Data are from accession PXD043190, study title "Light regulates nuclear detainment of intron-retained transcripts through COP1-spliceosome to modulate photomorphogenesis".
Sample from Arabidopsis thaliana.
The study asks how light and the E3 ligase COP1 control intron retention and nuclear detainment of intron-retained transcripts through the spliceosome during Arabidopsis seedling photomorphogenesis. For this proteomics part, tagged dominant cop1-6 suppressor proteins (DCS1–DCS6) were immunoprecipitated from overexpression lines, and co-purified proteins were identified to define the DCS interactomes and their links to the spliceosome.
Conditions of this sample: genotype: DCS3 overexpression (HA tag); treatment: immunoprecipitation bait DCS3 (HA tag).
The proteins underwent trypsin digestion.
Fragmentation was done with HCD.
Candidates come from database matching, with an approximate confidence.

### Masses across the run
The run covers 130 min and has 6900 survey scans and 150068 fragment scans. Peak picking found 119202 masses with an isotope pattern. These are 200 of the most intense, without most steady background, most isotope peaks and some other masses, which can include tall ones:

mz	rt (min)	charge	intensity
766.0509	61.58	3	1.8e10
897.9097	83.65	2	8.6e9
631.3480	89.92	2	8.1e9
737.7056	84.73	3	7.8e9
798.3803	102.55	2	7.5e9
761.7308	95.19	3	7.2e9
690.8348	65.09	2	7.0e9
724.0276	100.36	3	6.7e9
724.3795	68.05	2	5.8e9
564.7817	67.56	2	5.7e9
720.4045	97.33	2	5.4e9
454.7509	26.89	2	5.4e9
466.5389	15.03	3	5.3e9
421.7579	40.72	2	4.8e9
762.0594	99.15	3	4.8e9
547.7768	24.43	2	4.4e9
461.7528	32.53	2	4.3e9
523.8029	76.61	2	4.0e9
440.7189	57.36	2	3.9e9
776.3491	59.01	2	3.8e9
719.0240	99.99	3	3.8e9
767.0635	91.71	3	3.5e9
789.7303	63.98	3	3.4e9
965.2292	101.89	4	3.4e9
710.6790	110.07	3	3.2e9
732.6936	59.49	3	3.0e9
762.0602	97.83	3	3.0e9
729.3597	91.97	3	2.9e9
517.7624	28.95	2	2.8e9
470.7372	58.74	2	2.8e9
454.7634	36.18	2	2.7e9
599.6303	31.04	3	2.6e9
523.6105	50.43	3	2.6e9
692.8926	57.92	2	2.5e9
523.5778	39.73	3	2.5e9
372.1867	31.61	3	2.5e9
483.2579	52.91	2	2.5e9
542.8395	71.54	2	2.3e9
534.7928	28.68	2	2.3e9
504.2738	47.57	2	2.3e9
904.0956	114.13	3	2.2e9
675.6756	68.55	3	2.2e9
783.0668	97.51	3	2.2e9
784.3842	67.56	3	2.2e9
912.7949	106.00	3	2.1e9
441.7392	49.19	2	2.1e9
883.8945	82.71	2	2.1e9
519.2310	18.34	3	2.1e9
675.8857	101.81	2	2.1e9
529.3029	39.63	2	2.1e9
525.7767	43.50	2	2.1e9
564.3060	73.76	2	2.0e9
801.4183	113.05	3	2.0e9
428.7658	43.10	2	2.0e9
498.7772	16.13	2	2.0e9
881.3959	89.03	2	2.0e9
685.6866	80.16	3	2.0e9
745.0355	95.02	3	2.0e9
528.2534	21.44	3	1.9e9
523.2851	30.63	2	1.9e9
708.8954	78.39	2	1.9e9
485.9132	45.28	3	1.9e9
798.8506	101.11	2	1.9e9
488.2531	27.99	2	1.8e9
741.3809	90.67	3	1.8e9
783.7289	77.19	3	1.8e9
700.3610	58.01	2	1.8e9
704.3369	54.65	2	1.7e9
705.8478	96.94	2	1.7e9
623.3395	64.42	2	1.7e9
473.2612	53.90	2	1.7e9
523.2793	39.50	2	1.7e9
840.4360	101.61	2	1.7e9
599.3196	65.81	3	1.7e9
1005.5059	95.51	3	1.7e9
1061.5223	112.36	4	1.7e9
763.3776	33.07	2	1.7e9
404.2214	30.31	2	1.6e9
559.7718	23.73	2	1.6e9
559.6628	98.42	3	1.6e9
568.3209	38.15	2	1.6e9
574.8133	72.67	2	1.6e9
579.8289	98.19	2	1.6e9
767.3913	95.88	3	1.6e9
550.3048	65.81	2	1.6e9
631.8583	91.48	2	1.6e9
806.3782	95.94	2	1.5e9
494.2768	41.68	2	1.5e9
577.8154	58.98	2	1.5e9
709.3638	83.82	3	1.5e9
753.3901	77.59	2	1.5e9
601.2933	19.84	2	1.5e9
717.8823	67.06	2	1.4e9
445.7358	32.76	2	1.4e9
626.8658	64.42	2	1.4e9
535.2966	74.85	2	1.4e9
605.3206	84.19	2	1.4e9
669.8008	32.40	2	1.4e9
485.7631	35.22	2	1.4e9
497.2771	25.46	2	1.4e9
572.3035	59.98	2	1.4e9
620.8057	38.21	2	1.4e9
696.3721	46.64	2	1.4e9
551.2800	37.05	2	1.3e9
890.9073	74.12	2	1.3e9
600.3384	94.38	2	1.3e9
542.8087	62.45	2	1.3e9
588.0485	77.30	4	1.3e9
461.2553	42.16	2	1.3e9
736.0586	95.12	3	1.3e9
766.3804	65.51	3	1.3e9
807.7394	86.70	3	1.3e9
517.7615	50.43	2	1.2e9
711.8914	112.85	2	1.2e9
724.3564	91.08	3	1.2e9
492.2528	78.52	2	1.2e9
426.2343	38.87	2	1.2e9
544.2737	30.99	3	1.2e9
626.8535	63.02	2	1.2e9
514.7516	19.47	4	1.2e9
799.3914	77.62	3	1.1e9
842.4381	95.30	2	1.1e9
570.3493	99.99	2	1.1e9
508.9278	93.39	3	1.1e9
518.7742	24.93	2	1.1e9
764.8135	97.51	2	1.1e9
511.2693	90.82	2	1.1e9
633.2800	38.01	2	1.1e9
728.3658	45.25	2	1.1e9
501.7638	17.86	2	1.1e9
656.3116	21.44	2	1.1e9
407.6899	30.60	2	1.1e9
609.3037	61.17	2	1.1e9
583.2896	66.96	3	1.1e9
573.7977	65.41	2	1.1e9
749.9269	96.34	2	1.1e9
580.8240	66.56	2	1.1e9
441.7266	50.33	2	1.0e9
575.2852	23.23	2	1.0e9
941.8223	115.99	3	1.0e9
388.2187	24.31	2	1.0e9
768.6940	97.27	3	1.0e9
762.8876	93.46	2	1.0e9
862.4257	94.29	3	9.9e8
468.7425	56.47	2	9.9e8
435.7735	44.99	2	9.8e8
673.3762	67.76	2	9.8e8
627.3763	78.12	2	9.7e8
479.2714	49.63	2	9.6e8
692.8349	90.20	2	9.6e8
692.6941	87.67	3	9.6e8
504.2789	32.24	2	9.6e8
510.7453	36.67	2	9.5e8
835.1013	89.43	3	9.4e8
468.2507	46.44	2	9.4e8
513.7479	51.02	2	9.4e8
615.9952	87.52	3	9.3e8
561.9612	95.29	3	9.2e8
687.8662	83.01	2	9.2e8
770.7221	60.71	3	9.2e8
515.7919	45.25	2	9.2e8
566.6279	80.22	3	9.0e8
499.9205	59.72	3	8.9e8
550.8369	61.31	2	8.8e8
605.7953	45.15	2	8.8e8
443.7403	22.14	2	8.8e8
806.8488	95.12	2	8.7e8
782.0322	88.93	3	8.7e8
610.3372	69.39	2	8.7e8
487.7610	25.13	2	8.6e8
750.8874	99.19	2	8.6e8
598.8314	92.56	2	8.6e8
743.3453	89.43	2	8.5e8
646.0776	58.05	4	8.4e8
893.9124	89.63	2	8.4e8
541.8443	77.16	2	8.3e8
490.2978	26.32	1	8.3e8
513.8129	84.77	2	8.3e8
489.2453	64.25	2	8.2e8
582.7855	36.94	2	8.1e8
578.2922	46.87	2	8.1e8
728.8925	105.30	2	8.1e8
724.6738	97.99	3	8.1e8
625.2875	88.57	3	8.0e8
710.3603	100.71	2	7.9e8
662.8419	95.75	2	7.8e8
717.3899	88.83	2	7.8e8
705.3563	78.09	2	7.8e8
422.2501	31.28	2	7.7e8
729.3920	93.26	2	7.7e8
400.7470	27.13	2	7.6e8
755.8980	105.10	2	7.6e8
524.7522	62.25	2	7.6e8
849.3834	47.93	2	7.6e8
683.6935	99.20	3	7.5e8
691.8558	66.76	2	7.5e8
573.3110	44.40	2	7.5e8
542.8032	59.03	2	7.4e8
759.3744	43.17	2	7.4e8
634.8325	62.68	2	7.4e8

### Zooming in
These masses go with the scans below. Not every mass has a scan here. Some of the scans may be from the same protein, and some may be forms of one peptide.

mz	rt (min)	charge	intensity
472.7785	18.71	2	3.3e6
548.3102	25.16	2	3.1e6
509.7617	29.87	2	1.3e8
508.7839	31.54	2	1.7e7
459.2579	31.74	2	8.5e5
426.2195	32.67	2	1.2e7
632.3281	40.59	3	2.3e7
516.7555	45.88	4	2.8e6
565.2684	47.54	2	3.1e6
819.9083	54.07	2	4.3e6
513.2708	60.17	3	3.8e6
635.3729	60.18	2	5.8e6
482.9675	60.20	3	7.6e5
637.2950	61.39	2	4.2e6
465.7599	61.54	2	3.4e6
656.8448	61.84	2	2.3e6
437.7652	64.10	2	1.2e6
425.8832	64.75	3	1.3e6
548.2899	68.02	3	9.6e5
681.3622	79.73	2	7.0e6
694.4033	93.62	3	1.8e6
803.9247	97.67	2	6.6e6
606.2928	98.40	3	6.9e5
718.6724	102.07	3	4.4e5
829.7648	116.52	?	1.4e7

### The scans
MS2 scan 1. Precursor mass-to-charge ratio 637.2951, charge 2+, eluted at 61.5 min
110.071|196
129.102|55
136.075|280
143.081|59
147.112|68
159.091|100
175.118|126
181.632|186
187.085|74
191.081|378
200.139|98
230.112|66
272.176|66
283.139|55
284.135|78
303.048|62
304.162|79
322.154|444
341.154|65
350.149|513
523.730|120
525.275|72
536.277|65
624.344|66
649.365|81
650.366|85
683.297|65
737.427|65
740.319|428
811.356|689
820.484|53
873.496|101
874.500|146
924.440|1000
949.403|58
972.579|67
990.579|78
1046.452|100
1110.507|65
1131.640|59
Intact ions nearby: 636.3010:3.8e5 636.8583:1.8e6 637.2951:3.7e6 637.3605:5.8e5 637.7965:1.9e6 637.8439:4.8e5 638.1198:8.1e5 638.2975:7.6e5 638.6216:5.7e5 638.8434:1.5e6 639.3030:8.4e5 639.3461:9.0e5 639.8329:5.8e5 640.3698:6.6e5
What each peak is: y1 +R 175.12, y2 +E 304.16, y5 +SYE 683.30, y6 +G 740.32, y7 +A 811.36, y8 +L 924.44, b2 +YW 350.15, a2 322.15, imm(Y) 136.08, imm(W) 159.09
What it could be: {"YWLAGSYEER": 0.99}

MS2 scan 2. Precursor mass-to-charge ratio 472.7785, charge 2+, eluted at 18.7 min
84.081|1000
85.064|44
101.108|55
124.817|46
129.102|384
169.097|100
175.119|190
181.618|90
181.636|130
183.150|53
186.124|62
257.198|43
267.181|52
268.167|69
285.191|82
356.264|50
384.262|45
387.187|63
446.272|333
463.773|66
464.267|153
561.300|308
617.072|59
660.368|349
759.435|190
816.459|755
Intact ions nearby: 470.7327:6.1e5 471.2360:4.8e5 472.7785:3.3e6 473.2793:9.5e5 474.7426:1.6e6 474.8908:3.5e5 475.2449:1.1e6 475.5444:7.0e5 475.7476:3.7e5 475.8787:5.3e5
What each peak is: y1 +R 175.12, y4 +TAV 446.27, y5 +D 561.30, y6 +V 660.37, y7 +V 759.44, y8 +G 816.46, b2 +KG 186.12, b3 +V 285.19, b4 +V 384.26, b2-NH3 169.10, b3-H2O 267.18, b3-NH3 268.17, a1 101.11, a3 257.20, a4 356.26, prec-H2O^2 463.77, prec-NH3^2 464.27, VDTA internal 387.19, imm(K-NH3) 84.08
What it could be: {"KGVVDTAVR": 0.99}

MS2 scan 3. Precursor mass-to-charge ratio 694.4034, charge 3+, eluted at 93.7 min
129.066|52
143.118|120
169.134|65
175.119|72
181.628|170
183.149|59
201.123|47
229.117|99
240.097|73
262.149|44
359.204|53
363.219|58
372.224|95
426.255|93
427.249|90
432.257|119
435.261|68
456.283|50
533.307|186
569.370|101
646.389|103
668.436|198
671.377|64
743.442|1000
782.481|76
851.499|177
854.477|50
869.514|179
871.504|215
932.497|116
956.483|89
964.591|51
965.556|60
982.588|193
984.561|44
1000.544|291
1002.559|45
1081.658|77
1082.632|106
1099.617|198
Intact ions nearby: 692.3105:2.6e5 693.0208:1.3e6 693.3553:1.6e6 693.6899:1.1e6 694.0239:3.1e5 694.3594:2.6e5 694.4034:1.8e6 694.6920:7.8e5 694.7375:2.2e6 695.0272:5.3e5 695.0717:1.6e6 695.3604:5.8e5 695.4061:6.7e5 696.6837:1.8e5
What each peak is: y1 +R 175.12, y2 +S 262.15, y4 +GL 432.26, y5 +T 533.31, y6 +L 646.39, y7 +P 743.44, y7^2 372.22, y8 +Q 871.50, y9 +E 1000.54, y10 +V 1099.62, b4 456.28, b5 +L 569.37, b6 +V 668.44, b7 +N 782.48, b8 +S 869.51, b8^2 435.26, b9 +I 982.59, b10 +V 1081.66, y7-H2O^2 363.22, y8-NH3 854.48, y8-H2O^2 427.25, b8-H2O 851.50, b8-H2O^2 426.26, b9-H2O 964.59, b9-NH3 965.56, SI internal 201.12, EV internal 229.12
What it could be: {"KEVVLVNSIVEQPLTGLSR": 0.99}

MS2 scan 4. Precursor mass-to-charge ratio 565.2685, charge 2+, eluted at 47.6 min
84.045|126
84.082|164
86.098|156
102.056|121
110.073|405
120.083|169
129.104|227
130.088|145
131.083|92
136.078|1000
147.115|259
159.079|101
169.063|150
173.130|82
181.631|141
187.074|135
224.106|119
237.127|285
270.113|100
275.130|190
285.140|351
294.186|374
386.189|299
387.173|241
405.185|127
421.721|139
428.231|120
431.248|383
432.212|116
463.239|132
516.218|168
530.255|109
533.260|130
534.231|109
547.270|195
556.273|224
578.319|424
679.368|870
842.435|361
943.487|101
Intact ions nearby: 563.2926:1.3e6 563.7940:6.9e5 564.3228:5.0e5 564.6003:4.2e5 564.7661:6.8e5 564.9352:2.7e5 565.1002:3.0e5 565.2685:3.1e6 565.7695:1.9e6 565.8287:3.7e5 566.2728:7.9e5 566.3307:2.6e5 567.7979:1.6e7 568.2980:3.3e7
What each peak is: y1 +K 147.12, y2 +F 294.19, y3 +H 431.25, y4 +F 578.32, y5 +T 679.37, y6 +Y 842.44, y6^2 421.72, y7 +T 943.49, b2 +EG 187.07, y1-H2O 129.10, y1-NH3 130.09, y7-H2O^2 463.24, b2-H2O 169.06, b3-H2O 270.11, b5-H2O 534.23, a1 102.06, a2 159.08, prec-H2O^2 556.27, FH internal 285.14, TFH internal 386.19, FHF internal 432.21, TFHF internal 533.26, imm(E-H2O) 84.05, imm(K-NH3) 84.08, imm(H) 110.07, imm(F) 120.08, imm(Y) 136.08
What it could be: {"EGTYTFHFK": 0.99}

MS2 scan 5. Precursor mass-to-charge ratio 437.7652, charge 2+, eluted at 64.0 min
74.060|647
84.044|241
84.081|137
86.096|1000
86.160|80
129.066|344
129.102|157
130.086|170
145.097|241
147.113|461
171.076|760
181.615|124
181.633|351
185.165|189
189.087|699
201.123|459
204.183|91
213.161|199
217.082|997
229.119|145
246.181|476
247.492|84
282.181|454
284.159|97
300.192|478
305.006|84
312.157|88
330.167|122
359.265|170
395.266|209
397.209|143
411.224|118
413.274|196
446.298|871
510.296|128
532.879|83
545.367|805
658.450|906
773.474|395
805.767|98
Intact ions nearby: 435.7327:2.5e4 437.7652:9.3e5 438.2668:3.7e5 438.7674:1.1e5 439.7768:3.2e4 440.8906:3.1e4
What each peak is: y1 +K 147.11, y2 +V 246.18, y3 +L 359.27, y4 +S 446.30, y5 +V 545.37, y6 +L 658.45, y7 +D 773.47, b2 +TD 217.08, b3 +L 330.17, y1-H2O 129.10, y1-NH3 130.09, b3-H2O 312.16, b4-H2O 411.22, a1 74.06, a2 189.09, LV-CO internal 185.17, SL internal 201.12, LV internal 213.16, DL internal 229.12, LVS-H2O internal 282.18, LVS internal 300.19, LVSL internal 413.27, imm(K-NH3) 84.08, imm(L/I) 86.10
What it could be: {"TDLVSLVK": 0.99}

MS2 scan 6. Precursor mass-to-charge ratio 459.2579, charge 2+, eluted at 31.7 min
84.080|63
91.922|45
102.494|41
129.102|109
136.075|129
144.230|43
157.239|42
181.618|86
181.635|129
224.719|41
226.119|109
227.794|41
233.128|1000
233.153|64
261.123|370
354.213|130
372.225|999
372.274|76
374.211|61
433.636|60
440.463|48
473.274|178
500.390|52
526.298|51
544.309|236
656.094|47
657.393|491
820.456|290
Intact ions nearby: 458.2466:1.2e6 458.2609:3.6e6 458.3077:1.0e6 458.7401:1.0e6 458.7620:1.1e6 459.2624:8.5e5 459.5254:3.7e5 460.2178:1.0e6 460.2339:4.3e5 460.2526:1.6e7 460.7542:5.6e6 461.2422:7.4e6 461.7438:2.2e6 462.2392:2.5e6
What each peak is: y4 372.23, y5 +T 473.27, y6 +A 544.31, y7 +L 657.39, y8 +Y 820.46, b2 +PY 261.12, b3 +L 374.21, y1-H2O 129.10, y4-H2O 354.21, y6-H2O 526.30, a2 233.13, PGA internal 226.12, imm(K-NH3) 84.08, imm(Y) 136.08
What it could be: {"PYLATPGAK": 0.99}

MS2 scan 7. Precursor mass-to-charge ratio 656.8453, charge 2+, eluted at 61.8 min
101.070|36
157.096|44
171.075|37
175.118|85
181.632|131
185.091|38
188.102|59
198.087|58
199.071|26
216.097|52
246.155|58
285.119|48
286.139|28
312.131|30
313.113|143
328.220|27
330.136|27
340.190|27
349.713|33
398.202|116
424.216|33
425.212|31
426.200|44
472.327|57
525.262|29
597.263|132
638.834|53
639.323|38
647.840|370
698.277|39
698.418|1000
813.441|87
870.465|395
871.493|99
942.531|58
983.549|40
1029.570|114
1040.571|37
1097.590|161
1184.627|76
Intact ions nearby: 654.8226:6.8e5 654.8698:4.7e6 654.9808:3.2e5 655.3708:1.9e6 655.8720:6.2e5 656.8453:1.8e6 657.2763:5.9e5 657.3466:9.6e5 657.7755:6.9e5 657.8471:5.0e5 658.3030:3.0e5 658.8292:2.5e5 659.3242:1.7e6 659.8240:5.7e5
What each peak is: y1 +R 175.12, y2 +A 246.16, y4 +LL 472.33, y6 +PE 698.42, y6^2 349.71, y7 +D 813.44, y8 +G 870.47, y9 +L 983.55, y10 +G 1040.57, y11 +G 1097.59, y12 +S 1184.63, b2 +QS 216.10, b4 +GG 330.14, b2-H2O 198.09, b2-NH3 199.07, b4-H2O 312.13, b4-NH3 313.11, b5-H2O 425.21, b5-NH3 426.20, b7-H2O 597.26, a1 101.07, a2 188.10, prec-H2O^2 647.84, LGD internal 286.14
What it could be: {"QSGGLGDPELLAR": 0.99}

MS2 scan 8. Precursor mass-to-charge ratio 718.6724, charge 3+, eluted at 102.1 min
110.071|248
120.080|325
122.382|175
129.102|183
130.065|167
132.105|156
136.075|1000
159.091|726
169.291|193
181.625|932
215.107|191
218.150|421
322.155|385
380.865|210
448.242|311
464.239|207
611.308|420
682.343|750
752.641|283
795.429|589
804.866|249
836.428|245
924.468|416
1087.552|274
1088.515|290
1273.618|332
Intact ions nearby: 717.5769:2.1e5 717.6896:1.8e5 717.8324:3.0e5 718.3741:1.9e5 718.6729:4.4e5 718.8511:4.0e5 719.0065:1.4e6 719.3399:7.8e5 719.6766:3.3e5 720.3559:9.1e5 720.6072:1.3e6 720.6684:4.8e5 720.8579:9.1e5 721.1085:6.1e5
What each peak is: y2 +AK 218.15, y4 +TE 448.24, y5 +Y 611.31, y6 +A 682.34, y7 +L 795.43, y8 +E 924.47, y9 +Y 1087.55, y10 +W 1273.62, y1-H2O 129.10, imm(F) 120.08, imm(Y) 136.08, imm(W) 159.09
What it could be: {"FGNTSSSSIWYELAYTEAK": 0.90}

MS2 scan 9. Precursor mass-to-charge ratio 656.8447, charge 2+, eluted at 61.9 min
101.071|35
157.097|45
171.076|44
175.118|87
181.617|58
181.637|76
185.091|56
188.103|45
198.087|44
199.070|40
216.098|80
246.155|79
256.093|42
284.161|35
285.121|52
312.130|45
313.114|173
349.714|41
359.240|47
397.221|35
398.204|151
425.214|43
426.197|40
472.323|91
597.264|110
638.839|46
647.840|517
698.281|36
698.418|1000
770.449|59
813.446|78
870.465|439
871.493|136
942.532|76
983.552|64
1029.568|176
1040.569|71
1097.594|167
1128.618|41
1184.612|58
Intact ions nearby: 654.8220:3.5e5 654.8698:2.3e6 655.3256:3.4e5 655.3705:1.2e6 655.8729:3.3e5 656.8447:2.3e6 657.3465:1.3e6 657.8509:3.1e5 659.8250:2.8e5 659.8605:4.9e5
The same precursor as scan 7 and at about the same time. Shared peaks include that scan's y6, y6^2, y7, y8, y9, y10, y11 and y12.
What each peak is: y1 +R 175.12, y2 +A 246.16, y3 +L 359.24, y4 +L 472.32, y6 +PE 698.42, y6^2 349.71, y7 +D 813.45, y8 +G 870.47, y9 +L 983.55, y10 +G 1040.57, y11 +G 1097.59, y12 +S 1184.61, b2 +QS 216.10, b2-H2O 198.09, b2-NH3 199.07, b3-NH3 256.09, b4-H2O 312.13, b4-NH3 313.11, b5-H2O 425.21, b5-NH3 426.20, b7-H2O 597.26, a1 101.07, a2 188.10, prec-H2O^2 647.84
What it could be: {"QSGGLGDPELLAR": 0.99}

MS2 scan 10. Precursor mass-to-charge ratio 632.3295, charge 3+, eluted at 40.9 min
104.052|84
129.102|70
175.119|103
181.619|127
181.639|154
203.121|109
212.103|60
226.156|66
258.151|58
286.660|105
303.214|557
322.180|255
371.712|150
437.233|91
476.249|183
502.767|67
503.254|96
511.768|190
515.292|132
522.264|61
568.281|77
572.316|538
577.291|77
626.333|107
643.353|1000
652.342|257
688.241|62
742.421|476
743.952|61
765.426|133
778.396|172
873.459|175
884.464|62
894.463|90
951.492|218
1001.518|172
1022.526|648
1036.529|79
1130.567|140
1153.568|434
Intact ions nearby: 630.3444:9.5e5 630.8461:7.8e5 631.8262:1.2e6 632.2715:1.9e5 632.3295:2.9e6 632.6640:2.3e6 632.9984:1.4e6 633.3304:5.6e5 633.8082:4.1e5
What each peak is: y1 +R 175.12, y2 +K 303.21, y4 +PD 515.29, y4^2 258.15, y5 +G 572.32, y5^2 286.66, y6 +A 643.35, y6^2 322.18, y7 +V 742.42, y7^2 371.71, y8 +M 873.46, y8^2 437.23, y10 +GA 1001.52, y11 +E 1130.57, y15^2 778.40, b2 +KP 226.16, b6 652.34, b7 +I 765.43, b8 +E 894.46, b9 +G 951.49, b9^2 476.25, b10 +A 1022.53, b10^2 511.77, b11 +M 1153.57, b11^2 577.29, b10-H2O^2 502.77, b10-NH3^2 503.25, b11-H2O^2 568.28, prec-H2O^3 626.33, PN internal 212.10, imm(M) 104.05
What it could be: {"KPNPNTIEGAMVAGPDKR": 0.99}

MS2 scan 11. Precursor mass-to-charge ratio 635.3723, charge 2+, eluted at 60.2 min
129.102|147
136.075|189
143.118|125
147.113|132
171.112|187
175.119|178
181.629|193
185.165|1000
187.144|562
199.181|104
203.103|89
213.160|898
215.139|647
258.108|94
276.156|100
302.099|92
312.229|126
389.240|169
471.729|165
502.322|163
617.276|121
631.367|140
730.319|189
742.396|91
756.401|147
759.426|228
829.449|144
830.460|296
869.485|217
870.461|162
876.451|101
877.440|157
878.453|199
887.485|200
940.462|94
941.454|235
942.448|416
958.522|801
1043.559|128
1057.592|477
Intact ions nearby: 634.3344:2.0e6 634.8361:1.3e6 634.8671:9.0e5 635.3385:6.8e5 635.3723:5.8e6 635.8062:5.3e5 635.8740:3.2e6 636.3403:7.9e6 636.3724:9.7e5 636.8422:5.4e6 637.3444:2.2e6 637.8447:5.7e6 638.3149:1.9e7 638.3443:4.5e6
What each peak is: y1 +K 147.11, y2 +E 276.16, y3 +L 389.24, y4 +I 502.32, y5 +E 631.37, y6 +Q 759.43, y7 +Q 887.49, y8 +A 958.52, y9 +V 1057.59, b2 +VL 213.16, b3 +V 312.23, y1-H2O 129.10, y6-NH3 742.40, y7-NH3 870.46, a2 185.17, VA-CO internal 143.12, VA internal 171.11, QE internal 258.11
What it could be: {"VLVAQQEILEK": 0.99}

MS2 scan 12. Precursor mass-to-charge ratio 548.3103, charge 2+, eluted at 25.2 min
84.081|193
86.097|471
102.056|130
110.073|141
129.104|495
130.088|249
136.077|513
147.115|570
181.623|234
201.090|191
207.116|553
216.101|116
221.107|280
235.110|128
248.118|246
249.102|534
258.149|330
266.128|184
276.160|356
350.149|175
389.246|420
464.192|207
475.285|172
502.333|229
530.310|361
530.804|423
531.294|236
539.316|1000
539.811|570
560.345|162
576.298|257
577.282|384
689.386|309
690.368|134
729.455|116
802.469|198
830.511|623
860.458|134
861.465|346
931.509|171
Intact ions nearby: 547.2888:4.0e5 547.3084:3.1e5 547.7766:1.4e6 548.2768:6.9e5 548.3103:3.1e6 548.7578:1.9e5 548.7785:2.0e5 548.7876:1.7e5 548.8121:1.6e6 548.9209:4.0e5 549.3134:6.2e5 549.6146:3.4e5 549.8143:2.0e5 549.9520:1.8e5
What each peak is: y1 +K 147.12, y2 +E 276.16, y3 +L 389.25, y4 +I 502.33, y6 +NI 729.46, y7 +T 830.51, b2 +QH 266.13, y1-H2O 129.10, y1-NH3 130.09, y2-H2O 258.15, y8-H2O^2 475.29, b2-H2O 248.12, b2-NH3 249.10, b3-NH3 350.15, b4-NH3 464.19, b5-H2O 576.30, b5-NH3 577.28, b6-H2O 689.39, b6-NH3 690.37, b7-H2O 802.47, b8-H2O 931.51, prec-H2O^2 539.32, prec-NH3^2 539.81, TN internal 216.10, imm(K-NH3) 84.08, imm(L/I) 86.10, imm(E) 102.06, imm(H) 110.07
What it could be: {"QHTNIILEK": 0.99}

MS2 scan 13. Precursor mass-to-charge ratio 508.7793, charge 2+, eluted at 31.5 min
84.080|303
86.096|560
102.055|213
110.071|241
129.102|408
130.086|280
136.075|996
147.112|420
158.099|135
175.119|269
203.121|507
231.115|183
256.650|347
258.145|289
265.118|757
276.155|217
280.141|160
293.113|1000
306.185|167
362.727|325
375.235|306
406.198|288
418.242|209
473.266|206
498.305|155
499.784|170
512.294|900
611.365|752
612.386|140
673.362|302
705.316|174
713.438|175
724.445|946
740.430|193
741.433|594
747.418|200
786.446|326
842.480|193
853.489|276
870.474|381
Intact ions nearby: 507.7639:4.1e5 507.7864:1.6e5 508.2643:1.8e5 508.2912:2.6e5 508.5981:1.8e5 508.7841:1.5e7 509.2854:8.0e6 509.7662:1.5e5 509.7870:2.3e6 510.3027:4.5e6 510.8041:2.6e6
What each peak is: y1 +R 175.12, y3 +TV 375.24, y4 +H 512.29, y4^2 256.65, y5 +V 611.37, y5^2 306.19, y6 +L 724.45, y6^2 362.73, y7 +E 853.49, b2 +YE 293.11, b3 +L 406.20, y7-H2O^2 418.24, a2 265.12, imm(L/I) 86.10, imm(E) 102.06, imm(H) 110.07, imm(Y) 136.08
What it could be: {"YELVHTVR": 0.99}

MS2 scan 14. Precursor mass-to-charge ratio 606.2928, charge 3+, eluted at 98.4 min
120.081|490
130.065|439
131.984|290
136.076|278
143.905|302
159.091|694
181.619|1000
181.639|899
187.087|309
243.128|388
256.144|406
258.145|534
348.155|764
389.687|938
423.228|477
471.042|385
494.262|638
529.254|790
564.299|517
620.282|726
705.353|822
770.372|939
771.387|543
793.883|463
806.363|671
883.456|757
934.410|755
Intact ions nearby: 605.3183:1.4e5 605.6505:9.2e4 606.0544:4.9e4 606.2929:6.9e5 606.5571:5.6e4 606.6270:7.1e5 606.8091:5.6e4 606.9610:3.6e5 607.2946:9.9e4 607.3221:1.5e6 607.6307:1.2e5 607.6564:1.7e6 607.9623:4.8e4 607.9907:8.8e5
What each peak is: y3 +FEK 423.23, y4 +A 494.26, y6 +FE 770.37, y7 +I 883.46, b5 620.28, b6 +W 806.36, b7 +Q 934.41, y2-H2O 258.15, FEA internal 348.16, imm(F) 120.08, imm(Y) 136.08, imm(W) 159.09
What it could be: {"YRDQGWQIFEAFEK": 0.90}

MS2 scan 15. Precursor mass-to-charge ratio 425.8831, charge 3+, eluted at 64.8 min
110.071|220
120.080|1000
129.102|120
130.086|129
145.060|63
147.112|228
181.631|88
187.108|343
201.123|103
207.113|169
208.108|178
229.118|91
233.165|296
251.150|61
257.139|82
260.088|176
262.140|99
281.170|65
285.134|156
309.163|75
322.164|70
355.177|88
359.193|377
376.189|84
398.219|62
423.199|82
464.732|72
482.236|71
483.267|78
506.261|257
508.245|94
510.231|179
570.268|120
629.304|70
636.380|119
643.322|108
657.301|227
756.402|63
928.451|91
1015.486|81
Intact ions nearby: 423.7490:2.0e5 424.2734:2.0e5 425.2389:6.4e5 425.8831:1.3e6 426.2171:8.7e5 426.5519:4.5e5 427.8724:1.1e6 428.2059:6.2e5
What each peak is: y1 +K 147.11, y2 +D 262.14, y3 +P 359.19, y4 +F 506.26, y5 +H 643.32, y5^2 322.16, y6 +I 756.40, y8 +GD 928.45, y8^2 464.73, y9 +S 1015.49, y9^2 508.25, y1-H2O 129.10, y1-NH3 130.09, a2 233.17, SG internal 145.06, DI-CO internal 201.12, DI internal 229.12, IH internal 251.15, HF-CO internal 257.14, SGD internal 260.09, HF internal 285.13, IHF internal 398.22, GDIH internal 423.20, imm(H) 110.07, imm(F) 120.08
What it could be: {"IFSGDIHFPDK": 0.99}

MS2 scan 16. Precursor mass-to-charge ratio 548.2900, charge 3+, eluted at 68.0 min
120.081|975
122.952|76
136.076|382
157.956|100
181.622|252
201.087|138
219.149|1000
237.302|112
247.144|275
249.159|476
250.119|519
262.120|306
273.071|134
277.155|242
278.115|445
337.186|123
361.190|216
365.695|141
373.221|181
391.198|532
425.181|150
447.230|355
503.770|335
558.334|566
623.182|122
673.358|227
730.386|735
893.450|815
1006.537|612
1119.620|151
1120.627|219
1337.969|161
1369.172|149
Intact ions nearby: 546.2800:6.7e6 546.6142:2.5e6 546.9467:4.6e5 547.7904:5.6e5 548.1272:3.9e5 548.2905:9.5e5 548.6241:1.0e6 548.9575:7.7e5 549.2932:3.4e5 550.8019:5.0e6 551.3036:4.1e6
What each peak is: y3 +PTR 373.22, y5 +GK 558.33, y6 +N(deam) 673.36, y6^2 337.19, y7 +G 730.39, y7^2 365.70, y8 +Y 893.45, y8^2 447.23, y9 +L 1006.54, y9^2 503.77, y10 +I 1119.62, b2 +VF 247.14, b3 +N 361.19, a2 219.15, YI-CO internal 249.16, NY-CO internal 250.12, FN internal 262.12, YI internal 277.16, NY internal 278.12, NYI internal 391.20, FNY internal 425.18, imm(F) 120.08, imm(Y) 136.08
What it could be: {"VFNYILYGN(deam)GKPTR": 0.99}

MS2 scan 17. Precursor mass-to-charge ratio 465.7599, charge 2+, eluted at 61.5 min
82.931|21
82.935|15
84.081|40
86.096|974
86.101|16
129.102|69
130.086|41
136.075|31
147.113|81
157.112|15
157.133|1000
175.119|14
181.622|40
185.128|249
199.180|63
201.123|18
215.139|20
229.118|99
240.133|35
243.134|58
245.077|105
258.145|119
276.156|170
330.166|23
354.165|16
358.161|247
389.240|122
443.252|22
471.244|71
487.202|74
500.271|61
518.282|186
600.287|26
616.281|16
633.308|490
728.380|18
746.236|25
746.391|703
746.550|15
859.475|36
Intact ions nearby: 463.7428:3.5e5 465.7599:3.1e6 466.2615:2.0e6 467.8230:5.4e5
What each peak is: y1 +K 147.11, y2 +E 276.16, y3 +L 389.24, y4 +E 518.28, y5 +D 633.31, y6 +I 746.39, y7 +L 859.48, b2 +AL 185.13, y1-H2O 129.10, y1-NH3 130.09, y2-H2O 258.15, y4-H2O 500.27, y5-NH3 616.28, y6-H2O 728.38, a2 157.13, ID-CO internal 201.12, EL-CO internal 215.14, ID internal 229.12, EL internal 243.13, DE internal 245.08, IDE internal 358.16, LIDE internal 471.24, DELE internal 487.20, imm(K-NH3) 84.08, imm(L/I) 86.10
What it could be: {"ALIDELEK": 0.99}

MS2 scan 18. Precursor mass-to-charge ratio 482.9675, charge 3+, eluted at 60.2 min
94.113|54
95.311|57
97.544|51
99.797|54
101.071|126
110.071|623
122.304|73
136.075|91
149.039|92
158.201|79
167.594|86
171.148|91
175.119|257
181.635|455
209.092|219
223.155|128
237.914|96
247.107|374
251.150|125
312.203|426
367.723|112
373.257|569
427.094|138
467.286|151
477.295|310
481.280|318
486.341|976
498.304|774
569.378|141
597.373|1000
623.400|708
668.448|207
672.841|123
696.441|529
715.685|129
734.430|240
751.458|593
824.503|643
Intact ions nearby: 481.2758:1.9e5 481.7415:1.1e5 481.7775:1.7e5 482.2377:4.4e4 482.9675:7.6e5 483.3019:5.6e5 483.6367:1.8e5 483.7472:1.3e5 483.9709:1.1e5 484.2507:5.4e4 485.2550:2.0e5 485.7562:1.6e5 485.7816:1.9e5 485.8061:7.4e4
What each peak is: y1 +R 175.12, y3 +VV 373.26, y4 +I 486.34, y5 +H 623.40, y5^2 312.20, y6 +Q 751.46, b4 498.30, b5 +V 597.37, b6 +V 696.44, b7 +Q 824.50, b8^2 +H 481.28, y6-NH3 734.43, y6-NH3^2 367.72, a5 569.38, a6 668.45, prec-NH3^3 477.30, HI-CO internal 223.16, HI internal 251.15, imm(Q) 101.07, imm(H) 110.07
What it could be: {"RLVEVVQHIVVR": 0.99}

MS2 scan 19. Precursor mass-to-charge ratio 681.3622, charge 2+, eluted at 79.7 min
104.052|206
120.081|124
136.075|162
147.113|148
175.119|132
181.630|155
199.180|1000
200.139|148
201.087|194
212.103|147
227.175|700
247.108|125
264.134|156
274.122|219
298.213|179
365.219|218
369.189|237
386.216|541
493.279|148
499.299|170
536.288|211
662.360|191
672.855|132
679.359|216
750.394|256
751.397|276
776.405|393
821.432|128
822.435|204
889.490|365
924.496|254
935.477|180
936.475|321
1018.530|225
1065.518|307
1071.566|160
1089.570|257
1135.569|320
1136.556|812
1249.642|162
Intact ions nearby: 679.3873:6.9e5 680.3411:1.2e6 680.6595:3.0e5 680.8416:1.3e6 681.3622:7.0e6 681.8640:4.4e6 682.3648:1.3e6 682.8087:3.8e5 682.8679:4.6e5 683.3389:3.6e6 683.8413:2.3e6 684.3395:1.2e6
What each peak is: y1 +K 147.11, y3 +FA 365.22, y4 +Q 493.28, y5 +W 679.36, y6 +A 750.39, y7 +A 821.43, y8 +N 935.48, b2 +IL 227.18, b3 +A 298.21, y2-H2O 200.14, a2 199.18, prec-NH3^2 672.86, imm(F) 120.08
What it could be: {"ILAENAAWQFAK": 0.99}

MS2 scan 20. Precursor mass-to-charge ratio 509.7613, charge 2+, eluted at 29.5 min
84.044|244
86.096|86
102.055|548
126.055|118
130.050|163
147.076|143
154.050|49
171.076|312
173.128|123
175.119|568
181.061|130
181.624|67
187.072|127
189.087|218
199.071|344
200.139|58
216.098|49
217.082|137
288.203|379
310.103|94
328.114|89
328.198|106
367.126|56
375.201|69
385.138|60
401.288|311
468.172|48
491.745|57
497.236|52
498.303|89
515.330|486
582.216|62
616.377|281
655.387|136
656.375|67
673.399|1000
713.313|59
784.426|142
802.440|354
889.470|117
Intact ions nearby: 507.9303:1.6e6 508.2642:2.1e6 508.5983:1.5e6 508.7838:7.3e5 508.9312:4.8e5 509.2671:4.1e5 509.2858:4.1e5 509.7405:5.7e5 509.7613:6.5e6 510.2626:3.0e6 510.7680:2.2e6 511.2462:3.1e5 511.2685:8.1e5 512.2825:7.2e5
What each peak is: y1 +R 175.12, y2 +I 288.20, y3 +L 401.29, y4 +N 515.33, y5 +T 616.38, y6 +G 673.40, y7 +E 802.44, y8 +S 889.47, b2 +ES 217.08, y4-NH3 498.30, y6-H2O 655.39, y6-NH3 656.38, y6-H2O^2 328.20, y7-H2O 784.43, b2-H2O 199.07, b3-H2O 328.11, b4-H2O 385.14, b7-H2O 713.31, a1 102.06, a2 189.09, EG internal 187.07, TN internal 216.10, imm(E-H2O) 84.04, imm(L/I) 86.10
What it could be: {"ESEGTNLIR": 0.99}

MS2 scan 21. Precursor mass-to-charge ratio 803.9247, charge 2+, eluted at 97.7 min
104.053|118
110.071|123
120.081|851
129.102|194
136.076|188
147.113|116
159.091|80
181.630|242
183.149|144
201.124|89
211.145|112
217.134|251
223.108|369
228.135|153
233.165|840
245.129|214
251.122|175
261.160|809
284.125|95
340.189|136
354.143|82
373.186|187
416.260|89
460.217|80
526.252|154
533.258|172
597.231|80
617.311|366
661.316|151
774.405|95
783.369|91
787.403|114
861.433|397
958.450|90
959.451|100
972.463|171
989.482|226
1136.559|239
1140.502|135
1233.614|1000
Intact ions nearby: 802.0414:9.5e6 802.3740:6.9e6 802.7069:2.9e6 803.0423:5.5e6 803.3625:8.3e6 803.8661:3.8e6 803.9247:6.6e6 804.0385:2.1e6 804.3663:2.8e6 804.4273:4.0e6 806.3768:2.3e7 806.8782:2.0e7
What each peak is: y1 +K 147.11, y4 +EQE 533.26, y5 +Q 661.32, y6 +I 774.41, y7 +S 861.43, y8 +Q 989.48, y9 +F 1136.56, y10 +P 1233.61, y10^2 617.31, b2 +FL 261.16, y1-H2O 129.10, y8-NH3 972.46, a2 233.17, IP-CO internal 183.15, SI internal 201.12, IP internal 211.15, PF-CO internal 217.13, PF internal 245.13, PFQ internal 373.19, PFQS internal 460.22, imm(F) 120.08
What it could be: {"FLIPFQSIQEQEK": 0.99}

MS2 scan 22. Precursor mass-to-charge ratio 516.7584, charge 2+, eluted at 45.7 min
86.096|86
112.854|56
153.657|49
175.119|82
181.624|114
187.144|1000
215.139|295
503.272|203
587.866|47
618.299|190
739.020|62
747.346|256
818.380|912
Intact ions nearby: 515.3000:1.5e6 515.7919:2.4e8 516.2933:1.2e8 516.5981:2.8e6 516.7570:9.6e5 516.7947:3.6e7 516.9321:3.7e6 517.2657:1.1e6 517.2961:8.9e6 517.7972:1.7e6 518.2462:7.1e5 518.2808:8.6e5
What each peak is: y1 +R 175.12, y4 +AAW 503.27, y5 +D 618.30, y6 +E 747.35, y7 +A 818.38, b2 +TL 215.14, a2 187.14, imm(L/I) 86.10
What it could be: {"TLAEDAAWR": 0.99}

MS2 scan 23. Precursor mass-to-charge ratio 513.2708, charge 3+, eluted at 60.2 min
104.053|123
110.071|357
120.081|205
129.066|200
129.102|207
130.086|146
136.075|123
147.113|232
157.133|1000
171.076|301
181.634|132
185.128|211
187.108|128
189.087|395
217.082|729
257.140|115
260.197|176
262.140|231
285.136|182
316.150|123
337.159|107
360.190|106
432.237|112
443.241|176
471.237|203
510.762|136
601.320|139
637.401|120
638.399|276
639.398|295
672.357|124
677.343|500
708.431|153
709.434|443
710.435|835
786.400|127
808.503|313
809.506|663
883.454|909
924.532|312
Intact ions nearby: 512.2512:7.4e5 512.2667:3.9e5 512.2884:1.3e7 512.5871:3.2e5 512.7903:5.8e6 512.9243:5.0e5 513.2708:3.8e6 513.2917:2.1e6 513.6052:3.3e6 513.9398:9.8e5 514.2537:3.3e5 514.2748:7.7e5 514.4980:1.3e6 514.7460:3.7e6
What each peak is: y1 +K 147.11, y2 +D 262.14, y5 +PIE 601.32, y6 +A 672.36, y7 +N 786.40, y8 +P 883.45, y9^2 +H 510.76, y12^2 +SVF 677.34, b2 +AL 185.13, y1-H2O 129.10, y1-NH3 130.09, a2 157.13, SVFH internal 471.24, imm(H) 110.07, imm(F) 120.08
What it could be: {"ALSVFHPNAPIEDK": 0.99}

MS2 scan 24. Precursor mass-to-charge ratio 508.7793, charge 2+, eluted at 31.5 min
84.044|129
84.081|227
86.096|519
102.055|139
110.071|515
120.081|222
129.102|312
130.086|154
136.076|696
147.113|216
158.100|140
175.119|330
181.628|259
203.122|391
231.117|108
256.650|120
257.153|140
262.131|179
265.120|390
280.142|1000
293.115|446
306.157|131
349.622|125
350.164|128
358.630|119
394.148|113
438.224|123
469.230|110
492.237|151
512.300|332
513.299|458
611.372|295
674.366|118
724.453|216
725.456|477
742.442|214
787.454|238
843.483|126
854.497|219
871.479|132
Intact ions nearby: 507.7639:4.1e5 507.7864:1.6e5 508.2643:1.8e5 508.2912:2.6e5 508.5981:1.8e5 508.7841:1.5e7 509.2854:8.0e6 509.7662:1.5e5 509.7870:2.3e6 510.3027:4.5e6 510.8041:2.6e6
Same precursor as scan 13 and at about the same time. Recurring here: that scan's b2, y1, y4, y4^2, y5 and y6.
What each peak is: y1 +R 175.12, y4 +HTV 512.30, y4^2 256.65, y5 +V 611.37, y6 +L 724.45, b2 +YE 293.12, a2 265.12, imm(E-H2O) 84.04, imm(L/I) 86.10, imm(E) 102.06, imm(H) 110.07, imm(Y) 136.08
What it could be: {"YELVHTVR": 0.95}

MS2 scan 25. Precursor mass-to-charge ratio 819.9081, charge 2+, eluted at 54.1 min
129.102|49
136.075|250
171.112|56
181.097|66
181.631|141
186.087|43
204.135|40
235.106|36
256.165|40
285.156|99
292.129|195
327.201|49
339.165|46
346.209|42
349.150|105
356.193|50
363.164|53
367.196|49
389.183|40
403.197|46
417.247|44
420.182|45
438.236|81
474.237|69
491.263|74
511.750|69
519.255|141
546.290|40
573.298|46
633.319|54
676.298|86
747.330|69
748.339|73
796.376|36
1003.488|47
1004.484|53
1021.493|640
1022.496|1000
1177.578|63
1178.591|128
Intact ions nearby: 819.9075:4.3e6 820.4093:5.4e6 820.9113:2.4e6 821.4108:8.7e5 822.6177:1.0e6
What each peak is: y2 +GK 204.14, y4 +AA 346.21, y5 +A 417.25, y6 +E 546.29, y7 +S 633.32, y8 +Y 796.38, y11 +PGA 1021.49, y13 +GV 1177.58, b2 +VA 171.11, b5 +YQG 519.26, y1-H2O 129.10, y11-H2O 1003.49, y11-NH3 1004.48, a5 491.26, QGV internal 285.16, GAY internal 292.13, YQG internal 349.15, AYQ internal 363.16, PGAY internal 389.18, imm(Y) 136.08
What it could be: {"VAYQGVPGAYSEAAAGK": 0.99}

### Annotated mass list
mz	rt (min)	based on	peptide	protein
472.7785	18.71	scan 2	KGVVDTAVR	rpoC2
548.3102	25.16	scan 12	QHTNIILEK	rpoC2
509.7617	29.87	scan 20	ESEGTNLIR	Transmembrane protein (A0A654GEA5)
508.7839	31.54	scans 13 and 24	YELVHTVR	KCS8 (or a close relative)
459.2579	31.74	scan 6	PYLATPGAK	rpoC2
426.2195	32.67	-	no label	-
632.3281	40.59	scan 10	KPNPNTIEGAMVAGPDKR	KOR
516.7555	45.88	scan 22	TLAEDAAWR	a variant or close relative of NAD-dependent epimerase/dehydratase domain-containing protein (A0A178WBP0)
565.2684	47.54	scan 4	EGTYTFHFK	rpoC2
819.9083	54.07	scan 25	VAYQGVPGAYSEAAAGK	ADT3 (or a close relative)
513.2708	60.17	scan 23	ALSVFHPNAPIEDK	CBL3
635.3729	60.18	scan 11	VLVAQQEILEK	Transmembrane protein (A0A654GEA5)
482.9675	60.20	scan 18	RLVEVVQHIVVR	rpoC2
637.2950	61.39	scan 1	YWLAGSYEER	PUR7
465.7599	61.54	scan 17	ALIDELEK	KCS8
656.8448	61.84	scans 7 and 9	QSGGLGDPELLAR	CBL3 (or a close relative)
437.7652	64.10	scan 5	TDLVSLVK	At2g18940
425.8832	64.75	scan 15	IFSGDIHFPDK	rpoC2
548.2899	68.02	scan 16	VFNYILYGN(deam)GKPTR	rpoC2
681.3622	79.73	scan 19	ILAENAAWQFAK	NAD-dependent epimerase/dehydratase domain-containing protein (A0A178WBP0)
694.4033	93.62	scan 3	KEVVLVNSIVEQPLTGLSR	At2g18940
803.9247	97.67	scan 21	FLIPFQSIQEQEK	rpoC2
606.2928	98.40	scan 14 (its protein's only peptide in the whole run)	YRDQGWQIFEAFEK	MNS3 (rests on one peptide)
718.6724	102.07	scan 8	FGNTSSSSIWYELAYTEAK	KCS8 (or a close relative)
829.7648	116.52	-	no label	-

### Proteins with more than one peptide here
- Scans 2, 4, 6, 12, 15, 16, 18 and 21: 8 peptides of DNA-directed RNA polymerase subunit beta'' (rpoC2, P56764). These scans cover residues 187-195, 205-216, 427-435, 577-589, 720-730, 810-823, 1101-1109 and 1333-1341 of its 1376 residues.
- Scans 3 and 5: 2 peptides of Pentatricopeptide repeat-containing protein At2g18940, chloroplastic (At2g18940, O64624). These scans cover residues 107-125 and 137-144 of its 822 residues.
- Scans 7, 9 and 23: 2 peptides of Calcineurin B-like protein 3 (CBL3, Q8LEM7). These scans cover residues 26-38 and 110-123 of its 226 residues. 1 of the peptides could also come from a close relative.
- Scans 8, 13, 17 and 24: 3 peptides of 3-ketoacyl-CoA synthase 8 (KCS8, Q4V3C9). These scans cover residues 283-290, 385-392 and 411-429 of its 481 residues. 2 of the peptides could also come from a close relative.
- Scans 11 and 20: 2 peptides of Transmembrane protein (At5g65250, A0A654GEA5). These scans cover residues 162-170 and 227-237 of its 300 residues.
- Scans 19 and 22: 2 peptides of NAD-dependent epimerase/dehydratase domain-containing protein (At1g09490, A0A178WBP0) or of its close relatives.